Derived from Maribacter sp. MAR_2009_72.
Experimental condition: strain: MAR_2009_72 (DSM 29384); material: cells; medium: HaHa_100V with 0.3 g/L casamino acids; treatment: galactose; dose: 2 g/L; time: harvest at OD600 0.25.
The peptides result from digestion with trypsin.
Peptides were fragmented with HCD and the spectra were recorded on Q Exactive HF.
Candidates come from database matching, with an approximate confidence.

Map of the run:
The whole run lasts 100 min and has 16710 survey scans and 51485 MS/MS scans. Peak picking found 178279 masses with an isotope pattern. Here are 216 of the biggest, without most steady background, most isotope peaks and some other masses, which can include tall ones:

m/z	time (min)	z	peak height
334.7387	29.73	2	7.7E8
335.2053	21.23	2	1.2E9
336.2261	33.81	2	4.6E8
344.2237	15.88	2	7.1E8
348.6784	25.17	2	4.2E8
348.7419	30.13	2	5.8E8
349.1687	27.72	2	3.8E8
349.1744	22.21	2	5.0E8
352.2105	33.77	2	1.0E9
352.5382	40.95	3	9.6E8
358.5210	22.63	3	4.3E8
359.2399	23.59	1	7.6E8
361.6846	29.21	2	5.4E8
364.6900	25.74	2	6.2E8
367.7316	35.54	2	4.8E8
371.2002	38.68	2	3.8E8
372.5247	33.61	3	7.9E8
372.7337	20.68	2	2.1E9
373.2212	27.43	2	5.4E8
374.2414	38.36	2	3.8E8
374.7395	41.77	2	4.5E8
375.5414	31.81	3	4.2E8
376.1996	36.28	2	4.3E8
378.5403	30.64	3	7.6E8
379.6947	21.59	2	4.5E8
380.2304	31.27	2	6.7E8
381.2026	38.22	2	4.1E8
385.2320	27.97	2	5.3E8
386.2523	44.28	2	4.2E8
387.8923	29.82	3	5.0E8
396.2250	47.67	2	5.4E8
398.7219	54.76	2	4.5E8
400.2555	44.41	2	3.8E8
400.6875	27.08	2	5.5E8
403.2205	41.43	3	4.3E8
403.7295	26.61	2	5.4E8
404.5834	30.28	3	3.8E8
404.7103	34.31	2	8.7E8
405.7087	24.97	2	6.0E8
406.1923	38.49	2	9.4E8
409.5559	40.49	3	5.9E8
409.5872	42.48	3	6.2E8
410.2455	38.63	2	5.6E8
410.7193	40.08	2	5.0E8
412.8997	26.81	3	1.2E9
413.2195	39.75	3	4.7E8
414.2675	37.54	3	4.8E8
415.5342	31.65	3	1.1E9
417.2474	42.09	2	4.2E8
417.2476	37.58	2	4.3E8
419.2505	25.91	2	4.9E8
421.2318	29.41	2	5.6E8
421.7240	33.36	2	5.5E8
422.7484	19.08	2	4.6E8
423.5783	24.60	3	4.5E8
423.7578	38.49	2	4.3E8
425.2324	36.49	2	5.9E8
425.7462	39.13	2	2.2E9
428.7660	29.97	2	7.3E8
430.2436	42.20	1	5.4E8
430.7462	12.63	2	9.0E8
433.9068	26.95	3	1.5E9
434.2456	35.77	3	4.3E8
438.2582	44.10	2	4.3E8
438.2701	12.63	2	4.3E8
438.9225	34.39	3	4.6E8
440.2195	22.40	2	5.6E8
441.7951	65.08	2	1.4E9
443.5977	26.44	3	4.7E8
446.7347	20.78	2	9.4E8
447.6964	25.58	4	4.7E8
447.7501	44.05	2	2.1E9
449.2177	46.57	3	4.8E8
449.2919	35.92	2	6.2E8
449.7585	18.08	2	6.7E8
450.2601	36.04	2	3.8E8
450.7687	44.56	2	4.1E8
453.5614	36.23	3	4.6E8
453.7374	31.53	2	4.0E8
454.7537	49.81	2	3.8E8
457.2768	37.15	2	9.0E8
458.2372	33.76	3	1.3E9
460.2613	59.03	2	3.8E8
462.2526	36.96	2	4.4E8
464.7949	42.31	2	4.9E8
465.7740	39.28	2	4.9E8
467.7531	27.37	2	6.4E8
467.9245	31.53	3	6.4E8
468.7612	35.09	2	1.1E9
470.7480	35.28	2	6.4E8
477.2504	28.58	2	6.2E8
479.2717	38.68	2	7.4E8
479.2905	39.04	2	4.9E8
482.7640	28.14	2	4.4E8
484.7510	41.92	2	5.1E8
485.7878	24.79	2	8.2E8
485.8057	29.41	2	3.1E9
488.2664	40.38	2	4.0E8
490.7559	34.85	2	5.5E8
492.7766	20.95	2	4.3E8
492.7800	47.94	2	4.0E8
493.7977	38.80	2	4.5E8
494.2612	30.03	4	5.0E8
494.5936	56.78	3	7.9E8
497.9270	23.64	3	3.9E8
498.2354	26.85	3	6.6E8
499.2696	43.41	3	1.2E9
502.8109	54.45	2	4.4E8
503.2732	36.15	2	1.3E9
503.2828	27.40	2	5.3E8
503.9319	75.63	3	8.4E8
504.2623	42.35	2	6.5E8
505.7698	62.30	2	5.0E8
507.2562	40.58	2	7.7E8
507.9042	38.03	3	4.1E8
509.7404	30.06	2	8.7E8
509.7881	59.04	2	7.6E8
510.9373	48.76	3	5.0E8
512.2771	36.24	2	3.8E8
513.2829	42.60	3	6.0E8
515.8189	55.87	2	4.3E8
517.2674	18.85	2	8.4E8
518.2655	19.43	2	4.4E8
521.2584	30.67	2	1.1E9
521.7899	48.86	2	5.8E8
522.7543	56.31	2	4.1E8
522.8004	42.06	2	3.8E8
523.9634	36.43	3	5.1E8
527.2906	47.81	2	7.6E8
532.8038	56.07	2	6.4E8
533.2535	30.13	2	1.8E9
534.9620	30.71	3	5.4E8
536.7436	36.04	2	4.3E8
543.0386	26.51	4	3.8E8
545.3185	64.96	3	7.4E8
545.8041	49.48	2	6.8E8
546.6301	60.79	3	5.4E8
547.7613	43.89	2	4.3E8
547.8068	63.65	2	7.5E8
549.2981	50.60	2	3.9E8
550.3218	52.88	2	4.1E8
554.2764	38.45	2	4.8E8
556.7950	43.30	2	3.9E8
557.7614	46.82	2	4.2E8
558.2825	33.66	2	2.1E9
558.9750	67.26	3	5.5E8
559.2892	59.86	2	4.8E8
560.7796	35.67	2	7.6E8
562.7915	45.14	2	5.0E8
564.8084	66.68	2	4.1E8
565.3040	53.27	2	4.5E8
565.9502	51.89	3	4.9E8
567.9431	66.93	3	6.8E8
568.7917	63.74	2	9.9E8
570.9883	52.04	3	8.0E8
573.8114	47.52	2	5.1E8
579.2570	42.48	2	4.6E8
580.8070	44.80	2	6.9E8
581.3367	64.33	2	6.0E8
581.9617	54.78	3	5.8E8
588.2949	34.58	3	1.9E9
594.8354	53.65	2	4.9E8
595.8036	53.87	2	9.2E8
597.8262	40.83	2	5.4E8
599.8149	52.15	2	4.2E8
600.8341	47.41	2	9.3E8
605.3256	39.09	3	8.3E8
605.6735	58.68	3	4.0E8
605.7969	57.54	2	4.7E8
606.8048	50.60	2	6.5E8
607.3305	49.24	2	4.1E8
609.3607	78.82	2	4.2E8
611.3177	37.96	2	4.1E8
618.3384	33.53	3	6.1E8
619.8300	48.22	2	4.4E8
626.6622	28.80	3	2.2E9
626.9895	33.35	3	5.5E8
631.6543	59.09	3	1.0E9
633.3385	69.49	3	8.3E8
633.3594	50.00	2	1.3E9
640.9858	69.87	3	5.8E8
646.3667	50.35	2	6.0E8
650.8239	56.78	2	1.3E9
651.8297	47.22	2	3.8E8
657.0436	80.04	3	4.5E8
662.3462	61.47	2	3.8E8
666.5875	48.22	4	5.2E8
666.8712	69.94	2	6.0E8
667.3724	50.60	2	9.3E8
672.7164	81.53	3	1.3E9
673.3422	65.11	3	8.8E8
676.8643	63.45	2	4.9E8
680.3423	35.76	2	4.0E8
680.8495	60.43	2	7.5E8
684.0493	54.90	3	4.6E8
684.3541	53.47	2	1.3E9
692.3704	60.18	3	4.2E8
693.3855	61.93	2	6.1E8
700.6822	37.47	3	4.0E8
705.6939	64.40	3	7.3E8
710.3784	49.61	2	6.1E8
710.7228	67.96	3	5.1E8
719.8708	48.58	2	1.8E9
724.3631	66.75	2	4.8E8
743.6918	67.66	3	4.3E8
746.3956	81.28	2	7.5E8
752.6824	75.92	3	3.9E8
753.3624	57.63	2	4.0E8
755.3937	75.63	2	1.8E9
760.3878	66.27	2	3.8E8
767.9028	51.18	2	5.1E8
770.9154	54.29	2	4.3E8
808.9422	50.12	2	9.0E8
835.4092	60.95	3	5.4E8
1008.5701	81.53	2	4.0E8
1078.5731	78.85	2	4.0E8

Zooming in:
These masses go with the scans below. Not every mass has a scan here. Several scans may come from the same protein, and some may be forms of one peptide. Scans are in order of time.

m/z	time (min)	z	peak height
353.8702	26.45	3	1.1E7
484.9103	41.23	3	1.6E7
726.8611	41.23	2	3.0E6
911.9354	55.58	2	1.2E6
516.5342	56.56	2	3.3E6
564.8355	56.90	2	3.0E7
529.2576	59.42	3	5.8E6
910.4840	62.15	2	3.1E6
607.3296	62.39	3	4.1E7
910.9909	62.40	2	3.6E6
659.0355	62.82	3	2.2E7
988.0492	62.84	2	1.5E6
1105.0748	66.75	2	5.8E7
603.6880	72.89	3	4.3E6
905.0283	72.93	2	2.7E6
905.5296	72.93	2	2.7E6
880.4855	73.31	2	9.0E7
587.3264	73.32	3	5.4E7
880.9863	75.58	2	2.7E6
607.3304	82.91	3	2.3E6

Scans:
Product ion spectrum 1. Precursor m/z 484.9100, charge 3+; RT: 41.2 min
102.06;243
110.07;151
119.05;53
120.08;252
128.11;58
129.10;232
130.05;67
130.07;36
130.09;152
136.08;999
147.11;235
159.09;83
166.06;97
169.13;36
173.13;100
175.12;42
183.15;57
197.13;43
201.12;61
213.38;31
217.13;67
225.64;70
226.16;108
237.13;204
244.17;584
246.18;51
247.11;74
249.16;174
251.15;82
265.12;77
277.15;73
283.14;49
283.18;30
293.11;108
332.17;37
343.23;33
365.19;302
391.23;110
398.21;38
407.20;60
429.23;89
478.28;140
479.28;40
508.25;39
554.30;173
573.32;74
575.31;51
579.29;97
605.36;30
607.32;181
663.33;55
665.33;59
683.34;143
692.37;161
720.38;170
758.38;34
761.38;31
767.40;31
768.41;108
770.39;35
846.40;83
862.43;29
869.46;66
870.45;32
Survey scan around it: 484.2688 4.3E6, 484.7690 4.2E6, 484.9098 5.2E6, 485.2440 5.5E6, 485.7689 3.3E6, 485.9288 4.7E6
Best candidate: VHQLEYEYFPK
How sure: almost certain, 99%
Interpreted peaks: 102.06 (imm E), 110.07 (imm H), 120.08 (imm F), 129.10 (y1-H2O), 130.09 (y1-NH3), 136.08 (imm Y), 147.11 (y1), 226.16 (y2-H2O), 237.13 (b2), 244.17 (y2), 265.12 (internal-EY-CO), 293.11 (internal-EY), 365.19 (b3), 391.23 (y3), 478.28 (b4), 508.25 (internal-HQLE), 554.30 (y4), 607.32 (b5), 665.33 (y5-H2O), 683.34 (y5), 770.39 (b6), 846.40 (y6)

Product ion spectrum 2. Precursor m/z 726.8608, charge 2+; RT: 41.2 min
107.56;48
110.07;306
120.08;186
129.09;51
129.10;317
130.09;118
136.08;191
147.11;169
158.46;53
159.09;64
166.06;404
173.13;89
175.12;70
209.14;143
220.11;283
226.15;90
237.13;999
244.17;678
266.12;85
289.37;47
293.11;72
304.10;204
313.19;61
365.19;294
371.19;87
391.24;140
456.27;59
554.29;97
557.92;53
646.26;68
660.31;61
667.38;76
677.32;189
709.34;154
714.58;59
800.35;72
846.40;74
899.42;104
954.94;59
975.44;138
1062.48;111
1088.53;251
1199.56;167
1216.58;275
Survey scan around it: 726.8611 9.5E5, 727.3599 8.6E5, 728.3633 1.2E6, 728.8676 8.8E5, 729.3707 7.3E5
The same neutral mass as scan 1, in a different charge state and at about the same time. Shared peaks include that scan's b2, b3, y1, y2, y3, y4 and y6.
Best candidate: VHQLEYEYFPK
How sure: almost certain, 99%
Interpreted peaks: 110.07 (imm H), 120.08 (imm F), 129.10 (y1-H2O), 130.09 (y1-NH3), 136.08 (imm Y), 147.11 (y1), 209.14 (a2), 226.15 (y2-H2O), 237.13 (b2), 244.17 (y2), 266.12 (internal-HQ), 293.11 (internal-EY), 365.19 (b3), 371.19 (internal-QLE), 391.24 (y3), 554.29 (y4), 677.32 (y10++), 846.40 (y6), 899.42 (b7), 975.44 (y7), 1062.48 (b8), 1088.53 (y8), 1199.56 (y9-NH3), 1216.58 (y9)

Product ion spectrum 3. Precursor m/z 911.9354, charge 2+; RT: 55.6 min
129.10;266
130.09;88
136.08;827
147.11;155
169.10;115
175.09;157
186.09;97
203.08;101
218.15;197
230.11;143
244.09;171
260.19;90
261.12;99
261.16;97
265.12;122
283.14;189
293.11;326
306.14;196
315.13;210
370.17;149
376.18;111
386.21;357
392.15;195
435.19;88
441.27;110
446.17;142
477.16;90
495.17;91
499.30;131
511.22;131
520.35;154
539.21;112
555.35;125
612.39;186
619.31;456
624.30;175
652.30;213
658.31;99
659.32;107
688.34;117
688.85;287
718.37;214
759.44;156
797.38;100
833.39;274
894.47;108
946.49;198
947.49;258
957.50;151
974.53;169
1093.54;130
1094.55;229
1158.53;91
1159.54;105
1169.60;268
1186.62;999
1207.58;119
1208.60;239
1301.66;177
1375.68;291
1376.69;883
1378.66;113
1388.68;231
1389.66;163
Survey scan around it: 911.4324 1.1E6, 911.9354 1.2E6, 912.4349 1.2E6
Best candidate: AAYESDPDNTFLIRPN
How sure: almost certain, 99%
Interpreted peaks: 136.08 (imm Y), 230.11 (y2), 306.14 (b3), 386.21 (y3), 435.19 (b4), 499.30 (y4), 612.39 (y5), 759.44 (y6), 797.38 (b14++), 957.50 (y8-NH3), 974.53 (y8), 1169.60 (y10-NH3), 1186.62 (y10), 1301.66 (y11), 1388.68 (y12)

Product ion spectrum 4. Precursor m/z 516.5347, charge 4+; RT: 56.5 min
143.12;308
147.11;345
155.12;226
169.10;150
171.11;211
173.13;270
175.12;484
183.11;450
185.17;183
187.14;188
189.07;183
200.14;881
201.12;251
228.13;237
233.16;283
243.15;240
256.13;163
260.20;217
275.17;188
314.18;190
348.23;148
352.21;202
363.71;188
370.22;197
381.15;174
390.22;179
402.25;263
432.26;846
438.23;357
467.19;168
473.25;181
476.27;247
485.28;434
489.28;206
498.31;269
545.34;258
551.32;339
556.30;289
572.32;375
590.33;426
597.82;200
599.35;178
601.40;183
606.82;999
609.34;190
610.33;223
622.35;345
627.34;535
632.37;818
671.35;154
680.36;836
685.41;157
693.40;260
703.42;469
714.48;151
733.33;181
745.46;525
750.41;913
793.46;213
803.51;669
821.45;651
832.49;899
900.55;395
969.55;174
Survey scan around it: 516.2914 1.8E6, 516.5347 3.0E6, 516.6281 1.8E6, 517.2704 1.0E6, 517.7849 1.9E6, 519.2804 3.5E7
Best candidate: NKFVTLFGGEHSISIGSIR selected as M+1
How sure: almost certain, 99%
Source protein: Agmatinase (SAMN05192540_1442, A0A1H4LW49, Maribacter dokdonensis)
Interpreted peaks: 143.12 (internal-IG-CO), 171.11 (internal-IG), 173.13 (internal-VT-CO), 175.12 (y1), 183.11 (internal-VT-H2O), 201.12 (internal-VT), 243.15 (b2), 352.21 (b6++), 381.15 (internal-GGEH), 390.22 (b3), 432.26 (y4), 476.27 (y9-H2O++), 485.28 (y9++), 489.28 (b4), 545.34 (y5), 572.32 (b5-H2O), 590.33 (b5), 597.82 (y12-H2O++), 606.82 (y12++), 632.37 (y6), 671.35 (y13-H2O++), 680.36 (y13++), 685.41 (b6-H2O), 703.42 (b6), 745.46 (y7), 832.49 (y8), 969.55 (y9)

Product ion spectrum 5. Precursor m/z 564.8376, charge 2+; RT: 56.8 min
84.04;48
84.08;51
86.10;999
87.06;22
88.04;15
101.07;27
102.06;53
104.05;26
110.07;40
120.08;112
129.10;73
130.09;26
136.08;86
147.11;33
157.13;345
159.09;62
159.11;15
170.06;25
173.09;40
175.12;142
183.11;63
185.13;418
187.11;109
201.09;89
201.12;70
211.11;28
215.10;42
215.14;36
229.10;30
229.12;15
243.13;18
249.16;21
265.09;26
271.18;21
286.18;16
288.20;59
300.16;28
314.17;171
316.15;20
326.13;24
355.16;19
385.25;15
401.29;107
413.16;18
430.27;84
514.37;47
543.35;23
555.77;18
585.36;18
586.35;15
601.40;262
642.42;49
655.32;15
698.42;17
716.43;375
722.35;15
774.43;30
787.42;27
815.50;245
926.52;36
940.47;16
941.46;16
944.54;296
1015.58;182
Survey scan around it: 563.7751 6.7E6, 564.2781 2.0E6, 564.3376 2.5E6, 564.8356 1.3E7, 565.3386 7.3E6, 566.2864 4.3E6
Best candidate: IAEVDSILLR
How sure: almost certain, 99%
Interpreted peaks: 84.04 (imm E-H2O), 86.10 (imm L/I), 88.04 (imm D), 102.06 (imm E), 157.13 (a2), 173.09 (internal-AE-CO), 175.12 (y1), 183.11 (internal-SI-H2O), 185.13 (b2), 187.11 (internal-VD-CO), 201.09 (internal-AE), 201.12 (internal-SI), 215.10 (internal-VD), 271.18 (y2-NH3), 286.18 (a3), 288.20 (y2), 300.16 (internal-AEV), 314.17 (b3), 316.15 (internal-DSI), 401.29 (y3), 514.37 (y4), 601.40 (y5), 698.42 (y6-H2O), 716.43 (y6), 815.50 (y7), 926.52 (y8-H2O), 944.54 (y8), 1015.58 (y9)

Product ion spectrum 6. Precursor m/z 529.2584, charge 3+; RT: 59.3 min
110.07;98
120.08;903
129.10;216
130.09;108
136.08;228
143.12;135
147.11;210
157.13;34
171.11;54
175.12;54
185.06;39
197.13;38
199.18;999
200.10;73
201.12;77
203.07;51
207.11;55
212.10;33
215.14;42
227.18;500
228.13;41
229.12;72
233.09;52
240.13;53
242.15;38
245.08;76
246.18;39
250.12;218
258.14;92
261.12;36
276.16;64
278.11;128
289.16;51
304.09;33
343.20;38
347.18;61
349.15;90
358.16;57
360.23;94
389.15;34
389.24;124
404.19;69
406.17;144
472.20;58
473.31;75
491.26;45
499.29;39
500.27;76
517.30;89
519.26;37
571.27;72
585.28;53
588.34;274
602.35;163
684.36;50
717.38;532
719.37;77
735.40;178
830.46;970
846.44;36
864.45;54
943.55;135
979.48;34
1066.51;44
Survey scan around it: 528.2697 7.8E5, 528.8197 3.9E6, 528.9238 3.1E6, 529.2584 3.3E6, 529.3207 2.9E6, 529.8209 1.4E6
Best candidate: NYAGISDEFAQLEK selected as M+1
How sure: almost certain, 99%
Source protein: Agmatinase (SAMN05192540_1442, A0A1H4LW49, Maribacter dokdonensis)
Interpreted peaks: 120.08 (imm F), 129.10 (y1-H2O), 130.09 (y1-NH3), 136.08 (imm Y), 147.11 (y1), 242.15 (internal-AGI), 250.12 (a2), 258.14 (y2-H2O), 276.16 (y2), 278.11 (b2), 349.15 (b3), 389.15 (b4-NH3), 389.24 (y3), 406.17 (b4), 499.29 (y4-H2O), 500.27 (y4-NH3), 517.30 (y4), 519.26 (b5), 588.34 (y5), 735.40 (y6), 846.44 (y7-H2O), 864.45 (y7), 979.48 (y8), 1066.51 (y9)

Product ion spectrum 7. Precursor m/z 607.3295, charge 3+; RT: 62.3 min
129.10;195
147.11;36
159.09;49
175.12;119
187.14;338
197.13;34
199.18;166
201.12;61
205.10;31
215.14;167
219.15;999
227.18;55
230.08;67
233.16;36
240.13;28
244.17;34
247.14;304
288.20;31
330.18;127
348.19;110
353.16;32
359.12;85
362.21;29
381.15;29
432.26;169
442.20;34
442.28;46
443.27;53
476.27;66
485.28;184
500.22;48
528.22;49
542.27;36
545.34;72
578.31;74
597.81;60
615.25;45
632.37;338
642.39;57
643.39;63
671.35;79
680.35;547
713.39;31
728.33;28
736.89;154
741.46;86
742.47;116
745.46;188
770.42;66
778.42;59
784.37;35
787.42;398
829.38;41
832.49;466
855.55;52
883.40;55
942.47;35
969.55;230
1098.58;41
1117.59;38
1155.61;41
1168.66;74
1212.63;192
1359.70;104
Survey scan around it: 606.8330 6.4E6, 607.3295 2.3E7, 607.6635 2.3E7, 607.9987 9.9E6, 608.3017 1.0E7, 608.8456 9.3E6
Best candidate: FVTLFGGEHSISIGSIR
How sure: almost certain, 99%
Source protein: Agmatinase (SAMN05192540_1442, A0A1H4LW49, Maribacter dokdonensis)
Interpreted peaks: 175.12 (y1), 187.14 (internal-TL-CO), 197.13 (internal-TL-H2O), 201.12 (internal-VT), 205.10 (internal-FG), 215.14 (internal-TL), 219.15 (a2), 247.14 (b2), 288.20 (y2), 330.18 (b3-H2O), 348.19 (b3), 362.21 (internal-TLF), 381.15 (internal-GGEH), 432.26 (y4), 476.27 (y9-H2O++), 485.28 (y9++), 545.34 (y5), 578.31 (y11++), 597.81 (y12-H2O++), 632.37 (y6), 671.35 (y13-H2O++), 680.35 (y13++), 736.89 (y14++), 745.46 (y7), 778.42 (y15-H2O++), 787.42 (y15++), 832.49 (y8), 969.55 (y9), 1098.58 (y10), 1155.61 (y11), 1212.63 (y12), 1359.70 (y13)

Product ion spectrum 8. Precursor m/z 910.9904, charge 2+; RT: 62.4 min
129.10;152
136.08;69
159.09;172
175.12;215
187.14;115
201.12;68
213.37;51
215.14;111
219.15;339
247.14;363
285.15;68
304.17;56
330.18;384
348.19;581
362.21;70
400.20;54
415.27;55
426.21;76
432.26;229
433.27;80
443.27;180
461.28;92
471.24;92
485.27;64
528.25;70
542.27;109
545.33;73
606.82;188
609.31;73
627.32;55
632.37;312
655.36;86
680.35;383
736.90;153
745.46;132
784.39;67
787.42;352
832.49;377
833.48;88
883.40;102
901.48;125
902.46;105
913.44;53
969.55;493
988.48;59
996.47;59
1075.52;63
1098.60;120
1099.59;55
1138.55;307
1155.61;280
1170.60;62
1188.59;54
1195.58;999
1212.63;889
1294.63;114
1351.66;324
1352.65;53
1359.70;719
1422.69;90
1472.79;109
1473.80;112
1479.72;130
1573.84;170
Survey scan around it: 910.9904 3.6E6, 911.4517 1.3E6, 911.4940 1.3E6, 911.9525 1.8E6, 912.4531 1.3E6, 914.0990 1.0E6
Best candidate: FVTLFGGEHSISIGSIR selected as M+1
How sure: almost certain, 99%
Source protein: Agmatinase (SAMN05192540_1442, A0A1H4LW49, Maribacter dokdonensis)
Interpreted peaks: 175.12 (y1), 187.14 (internal-TL-CO), 201.12 (internal-VT), 215.14 (internal-TL), 219.15 (a2), 247.14 (b2), 330.18 (b3-H2O), 348.19 (b3), 362.21 (internal-TLF), 432.26 (y4), 443.27 (b4-H2O), 461.28 (b4), 606.82 (y12++), 632.37 (y6), 680.35 (y13++), 736.90 (y14++), 745.46 (y7), 787.42 (y15++), 832.49 (y8), 901.48 (precursor-H2O++), 969.55 (y9), 988.48 (b9), 1075.52 (b10), 1155.61 (y11), 1170.60 (b11-H2O), 1212.63 (y12), 1359.70 (y13), 1472.79 (y14), 1473.80 (y14 M+1), 1573.84 (y15)

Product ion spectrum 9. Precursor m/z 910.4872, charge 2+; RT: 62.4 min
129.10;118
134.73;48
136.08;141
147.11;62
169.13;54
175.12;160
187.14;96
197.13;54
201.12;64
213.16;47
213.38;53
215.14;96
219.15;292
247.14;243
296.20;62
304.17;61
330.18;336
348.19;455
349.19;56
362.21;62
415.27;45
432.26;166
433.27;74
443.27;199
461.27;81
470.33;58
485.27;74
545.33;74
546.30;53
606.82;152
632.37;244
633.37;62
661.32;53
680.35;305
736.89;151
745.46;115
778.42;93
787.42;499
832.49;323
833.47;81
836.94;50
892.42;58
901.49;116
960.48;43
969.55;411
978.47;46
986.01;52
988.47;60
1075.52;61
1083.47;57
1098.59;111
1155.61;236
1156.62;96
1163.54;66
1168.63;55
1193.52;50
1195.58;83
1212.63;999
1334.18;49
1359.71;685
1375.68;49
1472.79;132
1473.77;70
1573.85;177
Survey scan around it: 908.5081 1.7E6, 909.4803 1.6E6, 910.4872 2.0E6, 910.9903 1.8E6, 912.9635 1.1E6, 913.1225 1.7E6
Same neutral mass as scan 7, at another charge and at about the same time. Shared peaks include scan 7's y9++, y10, y11, y12, y13, y13++, y14++ and y15++.
Best candidate: FVTLFGGEHSISIGSIR
How sure: almost certain, 99%
Source protein: Agmatinase (SAMN05192540_1442, A0A1H4LW49, Maribacter dokdonensis)
Interpreted peaks: 175.12 (y1), 187.14 (internal-TL-CO), 197.13 (internal-TL-H2O), 201.12 (internal-VT), 215.14 (internal-TL), 219.15 (a2), 247.14 (b2), 330.18 (b3-H2O), 348.19 (b3), 362.21 (internal-TLF), 432.26 (y4), 443.27 (b4-H2O), 461.27 (b4), 485.27 (y9++), 545.33 (y5), 606.82 (y12++), 632.37 (y6), 680.35 (y13++), 736.89 (y14++), 745.46 (y7), 778.42 (y15-H2O++), 787.42 (y15++), 832.49 (y8), 836.94 (y16++), 901.49 (precursor-H2O++), 969.55 (y9), 988.47 (b9), 1075.52 (b10), 1098.59 (y10), 1155.61 (y11), 1212.63 (y12), 1359.71 (y13), 1472.79 (y14), 1573.85 (y15)

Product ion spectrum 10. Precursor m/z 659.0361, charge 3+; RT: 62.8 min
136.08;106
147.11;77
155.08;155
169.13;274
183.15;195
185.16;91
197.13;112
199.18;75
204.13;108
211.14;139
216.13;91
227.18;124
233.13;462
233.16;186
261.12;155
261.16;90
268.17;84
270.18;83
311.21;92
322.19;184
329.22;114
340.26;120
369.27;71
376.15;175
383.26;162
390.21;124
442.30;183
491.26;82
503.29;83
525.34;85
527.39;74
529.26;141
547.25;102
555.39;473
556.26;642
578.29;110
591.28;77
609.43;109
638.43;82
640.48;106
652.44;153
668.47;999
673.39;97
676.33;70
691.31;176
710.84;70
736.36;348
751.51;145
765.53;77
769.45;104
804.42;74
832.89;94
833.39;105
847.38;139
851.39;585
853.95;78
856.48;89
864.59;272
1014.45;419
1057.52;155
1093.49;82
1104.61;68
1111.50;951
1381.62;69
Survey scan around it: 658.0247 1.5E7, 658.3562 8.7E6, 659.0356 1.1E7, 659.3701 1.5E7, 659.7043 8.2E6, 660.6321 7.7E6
Best candidate: SKIILIPVPYDGTSTWGK
How sure: almost certain, 99%
Source protein: Agmatinase (SAMN05192540_1442, A0A1H4LW49, Maribacter dokdonensis)
Interpreted peaks: 136.08 (imm Y), 147.11 (y1), 169.13 (internal-PV-CO), 183.15 (internal-IP-CO), 197.13 (internal-PV), 199.18 (internal-II-CO), 204.13 (y2), 211.14 (internal-IP), 216.13 (b2), 227.18 (internal-II), 233.13 (internal-PY-CO), 261.12 (internal-PY), 311.21 (b3-H2O), 329.22 (b3), 340.26 (internal-IIL), 376.15 (internal-PYD), 383.26 (b7++), 390.21 (y3), 442.30 (b4), 491.26 (y4), 527.39 (a5), 547.25 (y10-H2O++), 555.39 (b5), 556.26 (y10++), 578.29 (y5), 640.48 (a6), 668.47 (b6), 736.36 (y7), 765.53 (b7), 833.39 (y8-H2O), 851.39 (y8), 864.59 (b8), 1014.45 (y9), 1093.49 (y10-H2O), 1111.50 (y10)

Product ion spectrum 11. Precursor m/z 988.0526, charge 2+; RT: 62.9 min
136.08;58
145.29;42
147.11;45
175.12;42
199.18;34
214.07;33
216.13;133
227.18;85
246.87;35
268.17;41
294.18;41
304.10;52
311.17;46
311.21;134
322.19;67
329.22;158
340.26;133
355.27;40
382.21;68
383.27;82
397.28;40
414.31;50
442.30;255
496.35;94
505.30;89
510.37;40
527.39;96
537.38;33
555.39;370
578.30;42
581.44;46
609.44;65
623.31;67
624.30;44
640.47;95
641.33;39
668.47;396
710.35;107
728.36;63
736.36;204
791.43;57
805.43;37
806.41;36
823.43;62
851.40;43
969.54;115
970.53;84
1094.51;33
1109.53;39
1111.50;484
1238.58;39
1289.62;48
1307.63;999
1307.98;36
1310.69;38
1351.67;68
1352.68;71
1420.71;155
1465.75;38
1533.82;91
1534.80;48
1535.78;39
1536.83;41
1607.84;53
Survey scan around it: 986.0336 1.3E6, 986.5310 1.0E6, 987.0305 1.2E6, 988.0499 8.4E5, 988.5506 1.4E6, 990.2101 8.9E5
Same neutral mass as scan 10, at another charge and at about the same time. Shared peaks include that scan's b4, b5, b6, y1, y5, y7, y8 and y10.
Best candidate: SKIILIPVPYDGTSTWGK
How sure: almost certain, 99%
Source protein: Agmatinase (SAMN05192540_1442, A0A1H4LW49, Maribacter dokdonensis)
Interpreted peaks: 136.08 (imm Y), 147.11 (y1), 199.18 (internal-II-CO), 216.13 (b2), 227.18 (internal-II), 294.18 (internal-PVP), 311.21 (b3-H2O), 329.22 (b3), 340.26 (internal-IIL), 355.27 (internal-KII), 414.31 (a4), 442.30 (b4), 527.39 (a5), 537.38 (b5-H2O), 555.39 (b5), 578.30 (y5), 668.47 (b6), 736.36 (y7), 851.40 (y8), 1111.50 (y10), 1289.62 (y12-H2O), 1307.63 (y12), 1420.71 (y13)

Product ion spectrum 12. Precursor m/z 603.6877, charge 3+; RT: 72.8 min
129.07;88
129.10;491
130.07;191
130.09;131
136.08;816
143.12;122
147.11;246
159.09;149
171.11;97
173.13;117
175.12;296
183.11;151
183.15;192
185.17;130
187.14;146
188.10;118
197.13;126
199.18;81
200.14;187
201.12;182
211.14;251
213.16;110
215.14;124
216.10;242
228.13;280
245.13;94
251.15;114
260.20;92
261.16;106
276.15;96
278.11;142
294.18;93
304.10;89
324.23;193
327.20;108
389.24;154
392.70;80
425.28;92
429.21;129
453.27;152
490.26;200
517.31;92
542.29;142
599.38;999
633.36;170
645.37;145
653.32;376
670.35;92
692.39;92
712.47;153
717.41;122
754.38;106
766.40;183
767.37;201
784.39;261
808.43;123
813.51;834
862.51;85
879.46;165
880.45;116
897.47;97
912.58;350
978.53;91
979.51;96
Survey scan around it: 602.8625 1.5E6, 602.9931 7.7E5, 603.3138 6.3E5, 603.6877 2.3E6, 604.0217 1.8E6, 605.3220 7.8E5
Best candidate: NTVNIQNLVTIPLIEK
How sure: almost certain, 99%
Interpreted peaks: 129.10 (y1-H2O), 130.09 (y1-NH3), 147.11 (y1), 173.13 (internal-TV-CO), 183.11 (internal-TV-H2O), 183.15 (internal-IP-CO), 185.17 (internal-LV-CO), 187.14 (internal-TI-CO), 188.10 (a2), 197.13 (internal-TI-H2O), 200.14 (internal-NI-CO), 201.12 (internal-TV), 211.14 (internal-IP), 213.16 (internal-LV), 215.14 (internal-TI), 216.10 (b2), 228.13 (internal-NI), 276.15 (y2), 324.23 (internal-IPL), 327.20 (internal-VNI), 389.24 (y3), 425.28 (internal-TIPL), 429.21 (b4), 453.27 (internal-PLIE), 542.29 (b5), 599.38 (y5), 653.32 (b6-NH3), 670.35 (b6), 712.47 (y6), 767.37 (b7-NH3), 784.39 (b7), 813.51 (y7), 879.46 (b8-H2O), 880.45 (b8-NH3), 897.47 (b8), 912.58 (y8), 978.53 (b9-H2O), 979.51 (b9-NH3)

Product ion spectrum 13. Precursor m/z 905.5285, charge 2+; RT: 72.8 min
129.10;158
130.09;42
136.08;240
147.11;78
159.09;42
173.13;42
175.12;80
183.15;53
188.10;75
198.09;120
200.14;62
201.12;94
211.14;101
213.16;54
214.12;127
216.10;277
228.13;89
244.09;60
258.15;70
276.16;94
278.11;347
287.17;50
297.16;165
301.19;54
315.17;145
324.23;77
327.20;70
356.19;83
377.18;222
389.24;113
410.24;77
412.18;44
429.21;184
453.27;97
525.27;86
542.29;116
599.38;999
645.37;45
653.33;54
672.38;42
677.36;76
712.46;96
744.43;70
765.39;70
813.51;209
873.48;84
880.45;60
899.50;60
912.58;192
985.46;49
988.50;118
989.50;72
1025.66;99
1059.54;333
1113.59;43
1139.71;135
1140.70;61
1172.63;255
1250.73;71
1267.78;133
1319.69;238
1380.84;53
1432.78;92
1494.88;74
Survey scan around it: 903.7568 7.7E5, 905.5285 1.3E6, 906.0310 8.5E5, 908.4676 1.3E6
Best candidate: NTVNIQNLVTIPLIEK selected as M+1
How sure: almost certain, 99%
Interpreted peaks: 129.10 (y1-H2O), 130.09 (y1-NH3), 147.11 (y1), 173.13 (internal-TV-CO), 183.15 (internal-IP-CO), 188.10 (a2), 198.09 (b2-H2O), 200.14 (internal-NI-CO), 201.12 (internal-TV), 211.14 (internal-IP), 213.16 (internal-LV), 214.12 (internal-VN), 216.10 (b2), 228.13 (internal-NI), 258.15 (y2-H2O), 276.16 (y2), 287.17 (a3), 297.16 (b3-H2O), 315.17 (b3), 324.23 (internal-IPL), 327.20 (internal-VNI), 356.19 (internal-NIQ), 389.24 (y3), 429.21 (b4), 453.27 (internal-PLIE), 525.27 (b5-NH3), 542.29 (b5), 599.38 (y5), 653.33 (b6-NH3), 712.46 (y6), 813.51 (y7), 880.45 (b8-NH3), 912.58 (y8), 1025.66 (y9), 1139.71 (y10), 1250.73 (y11-NH3), 1267.78 (y11), 1380.84 (y12), 1494.88 (y13)

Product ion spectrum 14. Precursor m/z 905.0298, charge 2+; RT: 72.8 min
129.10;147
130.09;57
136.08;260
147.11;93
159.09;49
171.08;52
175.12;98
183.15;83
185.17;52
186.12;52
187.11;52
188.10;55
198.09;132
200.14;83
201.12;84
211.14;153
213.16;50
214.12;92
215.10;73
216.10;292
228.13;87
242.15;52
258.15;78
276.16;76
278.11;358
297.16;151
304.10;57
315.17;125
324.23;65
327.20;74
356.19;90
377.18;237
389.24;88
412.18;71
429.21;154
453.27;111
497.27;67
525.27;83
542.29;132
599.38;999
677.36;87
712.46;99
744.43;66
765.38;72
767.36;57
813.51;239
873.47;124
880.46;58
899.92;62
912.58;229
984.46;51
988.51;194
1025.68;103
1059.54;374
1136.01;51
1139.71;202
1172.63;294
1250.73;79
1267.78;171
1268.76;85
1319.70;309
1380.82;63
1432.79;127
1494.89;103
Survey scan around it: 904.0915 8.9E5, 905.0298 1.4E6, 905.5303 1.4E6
Same neutral mass as scan 12, in a different charge state and at about the same time. The peaks in common include scan 12's b5, y1, y2, y3, y5, y6, y7 and y8.
Best candidate: NTVNIQNLVTIPLIEK
How sure: almost certain, 99%
Interpreted peaks: 129.10 (y1-H2O), 130.09 (y1-NH3), 147.11 (y1), 183.15 (internal-IP-CO), 185.17 (internal-LV-CO), 186.12 (internal-VN-CO), 188.10 (a2), 198.09 (b2-H2O), 200.14 (internal-NI-CO), 201.12 (internal-TV), 211.14 (internal-IP), 213.16 (internal-LV), 214.12 (internal-VN), 216.10 (b2), 228.13 (internal-NI), 242.15 (internal-IQ), 258.15 (y2-H2O), 276.16 (y2), 297.16 (b3-H2O), 315.17 (b3), 324.23 (internal-IPL), 327.20 (internal-VNI), 356.19 (internal-NIQ), 389.24 (y3), 412.18 (b4-NH3), 429.21 (b4), 453.27 (internal-PLIE), 525.27 (b5-NH3), 542.29 (b5), 599.38 (y5), 712.46 (y6), 767.36 (b7-NH3), 813.51 (y7), 880.46 (b8-NH3), 912.58 (y8), 1025.68 (y9), 1139.71 (y10), 1250.73 (y11-NH3), 1267.78 (y11), 1494.89 (y13)

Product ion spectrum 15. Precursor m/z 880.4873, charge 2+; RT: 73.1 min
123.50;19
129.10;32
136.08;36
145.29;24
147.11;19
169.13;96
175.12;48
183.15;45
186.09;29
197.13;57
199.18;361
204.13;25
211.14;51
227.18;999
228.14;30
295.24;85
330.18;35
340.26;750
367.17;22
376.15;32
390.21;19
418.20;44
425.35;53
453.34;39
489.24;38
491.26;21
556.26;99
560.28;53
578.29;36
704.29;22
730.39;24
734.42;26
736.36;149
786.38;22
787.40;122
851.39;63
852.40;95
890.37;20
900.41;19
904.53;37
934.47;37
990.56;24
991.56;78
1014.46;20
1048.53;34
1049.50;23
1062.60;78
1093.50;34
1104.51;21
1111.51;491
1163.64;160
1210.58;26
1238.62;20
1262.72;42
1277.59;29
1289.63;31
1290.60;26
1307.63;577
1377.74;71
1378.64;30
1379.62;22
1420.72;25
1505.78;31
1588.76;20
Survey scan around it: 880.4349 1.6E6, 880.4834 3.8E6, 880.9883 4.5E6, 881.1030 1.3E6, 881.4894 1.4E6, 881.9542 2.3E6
Against scan 10, the neutral mass is about 215.13 Da lighter. The peaks in common include scan 10's y3, y4, y5, y7, y8, y9, y10 and y10++. Moved by the same mass: that scan's b4 to 227.18 (b2 here), b5 to 340.26 (b3 here), b6 to 453.34 (b4 here).
Best candidate: IILIPVPYDGTSTWGK
How sure: almost certain, 99%
Source protein: Agmatinase (SAMN05192540_1442, A0A1H4LW49, Maribacter dokdonensis)
Interpreted peaks: 129.10 (y1-H2O), 136.08 (imm Y), 147.11 (y1), 169.13 (internal-PV-CO), 183.15 (internal-IP-CO), 197.13 (internal-PV), 199.18 (a2), 204.13 (y2), 211.14 (internal-IP), 227.18 (b2), 340.26 (b3), 376.15 (internal-PYD), 390.21 (y3), 425.35 (a4), 453.34 (b4), 491.26 (y4), 556.26 (y10++), 560.28 (y5-H2O), 578.29 (y5), 736.36 (y7), 851.39 (y8), 1014.46 (y9), 1093.50 (y10-H2O), 1111.51 (y10), 1210.58 (y11), 1289.63 (y12-H2O), 1290.60 (y12-NH3), 1307.63 (y12), 1420.72 (y13)
Looks chimeric with: FSLAGGGSFVQPLTNDNFGGLAAGGER (3+, m/z 880.44): 175.12 (y1), 418.20 (y4), 489.24 (y5), 730.39 (y8), 787.40 (y9), 934.47 (y10), 1277.59 (y13), 1378.64 (y14), 1588.76 (y16)

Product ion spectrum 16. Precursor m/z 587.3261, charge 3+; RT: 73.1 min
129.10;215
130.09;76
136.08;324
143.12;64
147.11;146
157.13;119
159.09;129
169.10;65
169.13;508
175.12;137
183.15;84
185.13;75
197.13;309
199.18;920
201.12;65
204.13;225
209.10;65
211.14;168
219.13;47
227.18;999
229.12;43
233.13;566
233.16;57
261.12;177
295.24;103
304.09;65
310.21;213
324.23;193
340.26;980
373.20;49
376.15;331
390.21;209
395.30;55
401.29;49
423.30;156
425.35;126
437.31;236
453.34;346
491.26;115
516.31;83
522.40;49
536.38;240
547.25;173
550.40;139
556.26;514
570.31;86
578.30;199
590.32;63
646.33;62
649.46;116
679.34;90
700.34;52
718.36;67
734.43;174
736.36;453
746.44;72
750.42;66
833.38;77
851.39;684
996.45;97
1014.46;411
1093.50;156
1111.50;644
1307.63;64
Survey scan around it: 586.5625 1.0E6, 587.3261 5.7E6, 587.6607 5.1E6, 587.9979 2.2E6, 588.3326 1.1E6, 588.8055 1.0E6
The same neutral mass as scan 15, at another charge and at about the same time. The peaks in common include that scan's y4, y5, y7, y8, y9, y10, y10++ and y12.
Best candidate: IILIPVPYDGTSTWGK
How sure: almost certain, 99%
Source protein: Agmatinase (SAMN05192540_1442, A0A1H4LW49, Maribacter dokdonensis)
Interpreted peaks: 129.10 (y1-H2O), 130.09 (y1-NH3), 136.08 (imm Y), 147.11 (y1), 159.09 (imm W), 169.13 (internal-PV-CO), 183.15 (internal-IP-CO), 197.13 (internal-PV), 199.18 (a2), 204.13 (y2), 211.14 (internal-IP), 227.18 (b2), 233.13 (internal-PY-CO), 261.12 (internal-PY), 310.21 (internal-IPV), 324.23 (internal-LIP), 340.26 (b3), 376.15 (internal-PYD), 390.21 (y3), 423.30 (internal-LIPV), 425.35 (a4), 437.31 (internal-ILIP), 453.34 (b4), 491.26 (y4), 522.40 (a5), 547.25 (y10-H2O++), 550.40 (b5), 556.26 (y10++), 578.30 (y5), 649.46 (b6), 679.34 (y6), 718.36 (y7-H2O), 736.36 (y7), 833.38 (y8-H2O), 851.39 (y8), 996.45 (y9-H2O), 1014.46 (y9), 1093.50 (y10-H2O), 1111.50 (y10), 1307.63 (y12)

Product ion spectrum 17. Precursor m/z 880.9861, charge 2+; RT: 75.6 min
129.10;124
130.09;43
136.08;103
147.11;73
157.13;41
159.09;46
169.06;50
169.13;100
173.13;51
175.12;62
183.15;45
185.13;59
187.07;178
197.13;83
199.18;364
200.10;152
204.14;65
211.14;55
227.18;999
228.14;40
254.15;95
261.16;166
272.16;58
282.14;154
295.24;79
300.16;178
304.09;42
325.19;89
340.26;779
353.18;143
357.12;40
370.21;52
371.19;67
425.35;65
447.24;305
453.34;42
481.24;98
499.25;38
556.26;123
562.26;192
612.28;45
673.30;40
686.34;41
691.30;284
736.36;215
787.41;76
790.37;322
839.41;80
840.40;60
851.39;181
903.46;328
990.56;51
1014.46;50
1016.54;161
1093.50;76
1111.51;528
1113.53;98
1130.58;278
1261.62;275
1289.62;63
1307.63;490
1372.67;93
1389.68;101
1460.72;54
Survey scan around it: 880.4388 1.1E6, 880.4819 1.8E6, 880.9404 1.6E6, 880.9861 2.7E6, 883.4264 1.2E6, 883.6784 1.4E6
Best candidate: IILIPVPYDGTSTWGK selected as M+1
How sure: almost certain, 99%
Source protein: Agmatinase (SAMN05192540_1442, A0A1H4LW49, Maribacter dokdonensis)
Interpreted peaks: 129.10 (y1-H2O), 130.09 (y1-NH3), 136.08 (imm Y), 147.11 (y1), 159.09 (imm W), 169.13 (internal-PV-CO), 183.15 (internal-IP-CO), 197.13 (internal-PV), 199.18 (a2), 204.14 (y2), 211.14 (internal-IP), 227.18 (b2), 340.26 (b3), 425.35 (a4), 453.34 (b4), 556.26 (y10++), 736.36 (y7), 851.39 (y8), 1093.50 (y10-H2O), 1111.51 (y10), 1289.62 (y12-H2O), 1307.63 (y12)

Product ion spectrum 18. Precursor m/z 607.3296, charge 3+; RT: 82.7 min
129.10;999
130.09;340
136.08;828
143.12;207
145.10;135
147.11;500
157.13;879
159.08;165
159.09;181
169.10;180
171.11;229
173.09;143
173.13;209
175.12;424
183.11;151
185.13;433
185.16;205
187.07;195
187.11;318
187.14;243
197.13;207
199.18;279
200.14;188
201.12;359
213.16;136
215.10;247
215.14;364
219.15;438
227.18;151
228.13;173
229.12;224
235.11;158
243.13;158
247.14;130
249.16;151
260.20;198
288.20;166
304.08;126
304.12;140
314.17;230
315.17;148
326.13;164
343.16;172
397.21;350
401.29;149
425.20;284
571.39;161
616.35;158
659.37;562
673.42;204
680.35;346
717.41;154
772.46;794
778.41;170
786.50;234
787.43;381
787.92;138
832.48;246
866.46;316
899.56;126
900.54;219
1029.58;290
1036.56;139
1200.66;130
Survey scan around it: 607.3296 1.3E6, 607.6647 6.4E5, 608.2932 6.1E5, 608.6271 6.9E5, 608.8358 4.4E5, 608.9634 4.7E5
Same precursor as scan 7, but 20 min later. Recurring here: that scan's b2, y1, y2, y8, y13++ and y15++.
Best candidate: FVTLFGGEHSISIGSIR
How sure: highly likely, 85%
Other possibilities: something unlisted, less likely, 15%
Source protein: Agmatinase (SAMN05192540_1442, A0A1H4LW49, Maribacter dokdonensis)
Interpreted peaks: 175.12 (y1), 219.15 (a2), 247.14 (b2), 288.20 (y2), 680.35 (y13++), 778.41 (y15-H2O++), 787.43 (y15++), 832.48 (y8)

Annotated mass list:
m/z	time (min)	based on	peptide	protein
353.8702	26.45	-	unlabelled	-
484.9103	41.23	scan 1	VHQLEYEYFPK	-
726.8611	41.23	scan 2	VHQLEYEYFPK	-
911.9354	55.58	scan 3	AAYESDPDNTFLIRPN	-
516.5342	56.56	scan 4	NKFVTLFGGEHSISIGSIR selected as M+1	Agmatinase (A0A1H4LW49)
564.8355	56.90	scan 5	IAEVDSILLR	-
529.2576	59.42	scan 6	NYAGISDEFAQLEK selected as M+1	Agmatinase (A0A1H4LW49)
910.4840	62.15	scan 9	FVTLFGGEHSISIGSIR	Agmatinase (A0A1H4LW49)
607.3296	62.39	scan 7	FVTLFGGEHSISIGSIR	Agmatinase (A0A1H4LW49)
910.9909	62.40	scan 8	FVTLFGGEHSISIGSIR selected as M+1	Agmatinase (A0A1H4LW49)
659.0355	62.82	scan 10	SKIILIPVPYDGTSTWGK	Agmatinase (A0A1H4LW49)
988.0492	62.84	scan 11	SKIILIPVPYDGTSTWGK	Agmatinase (A0A1H4LW49)
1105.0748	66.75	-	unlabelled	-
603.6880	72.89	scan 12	NTVNIQNLVTIPLIEK	-
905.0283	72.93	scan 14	NTVNIQNLVTIPLIEK	-
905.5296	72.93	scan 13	NTVNIQNLVTIPLIEK selected as M+1	-
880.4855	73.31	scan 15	IILIPVPYDGTSTWGK	Agmatinase (A0A1H4LW49)
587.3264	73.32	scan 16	IILIPVPYDGTSTWGK	Agmatinase (A0A1H4LW49)
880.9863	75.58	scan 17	IILIPVPYDGTSTWGK selected as M+1	Agmatinase (A0A1H4LW49)
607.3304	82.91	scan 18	FVTLFGGEHSISIGSIR	Agmatinase (A0A1H4LW49)

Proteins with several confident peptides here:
- Scans 4, 6, 7, 8, 9, 10, 11, 15, 16, 17 and 18: 5 peptides of Agmatinase (SAMN05192540_1442, A0A1H4LW49, Maribacter dokdonensis). These scans cover residues 6-37 and 99-117 of its 312 residues.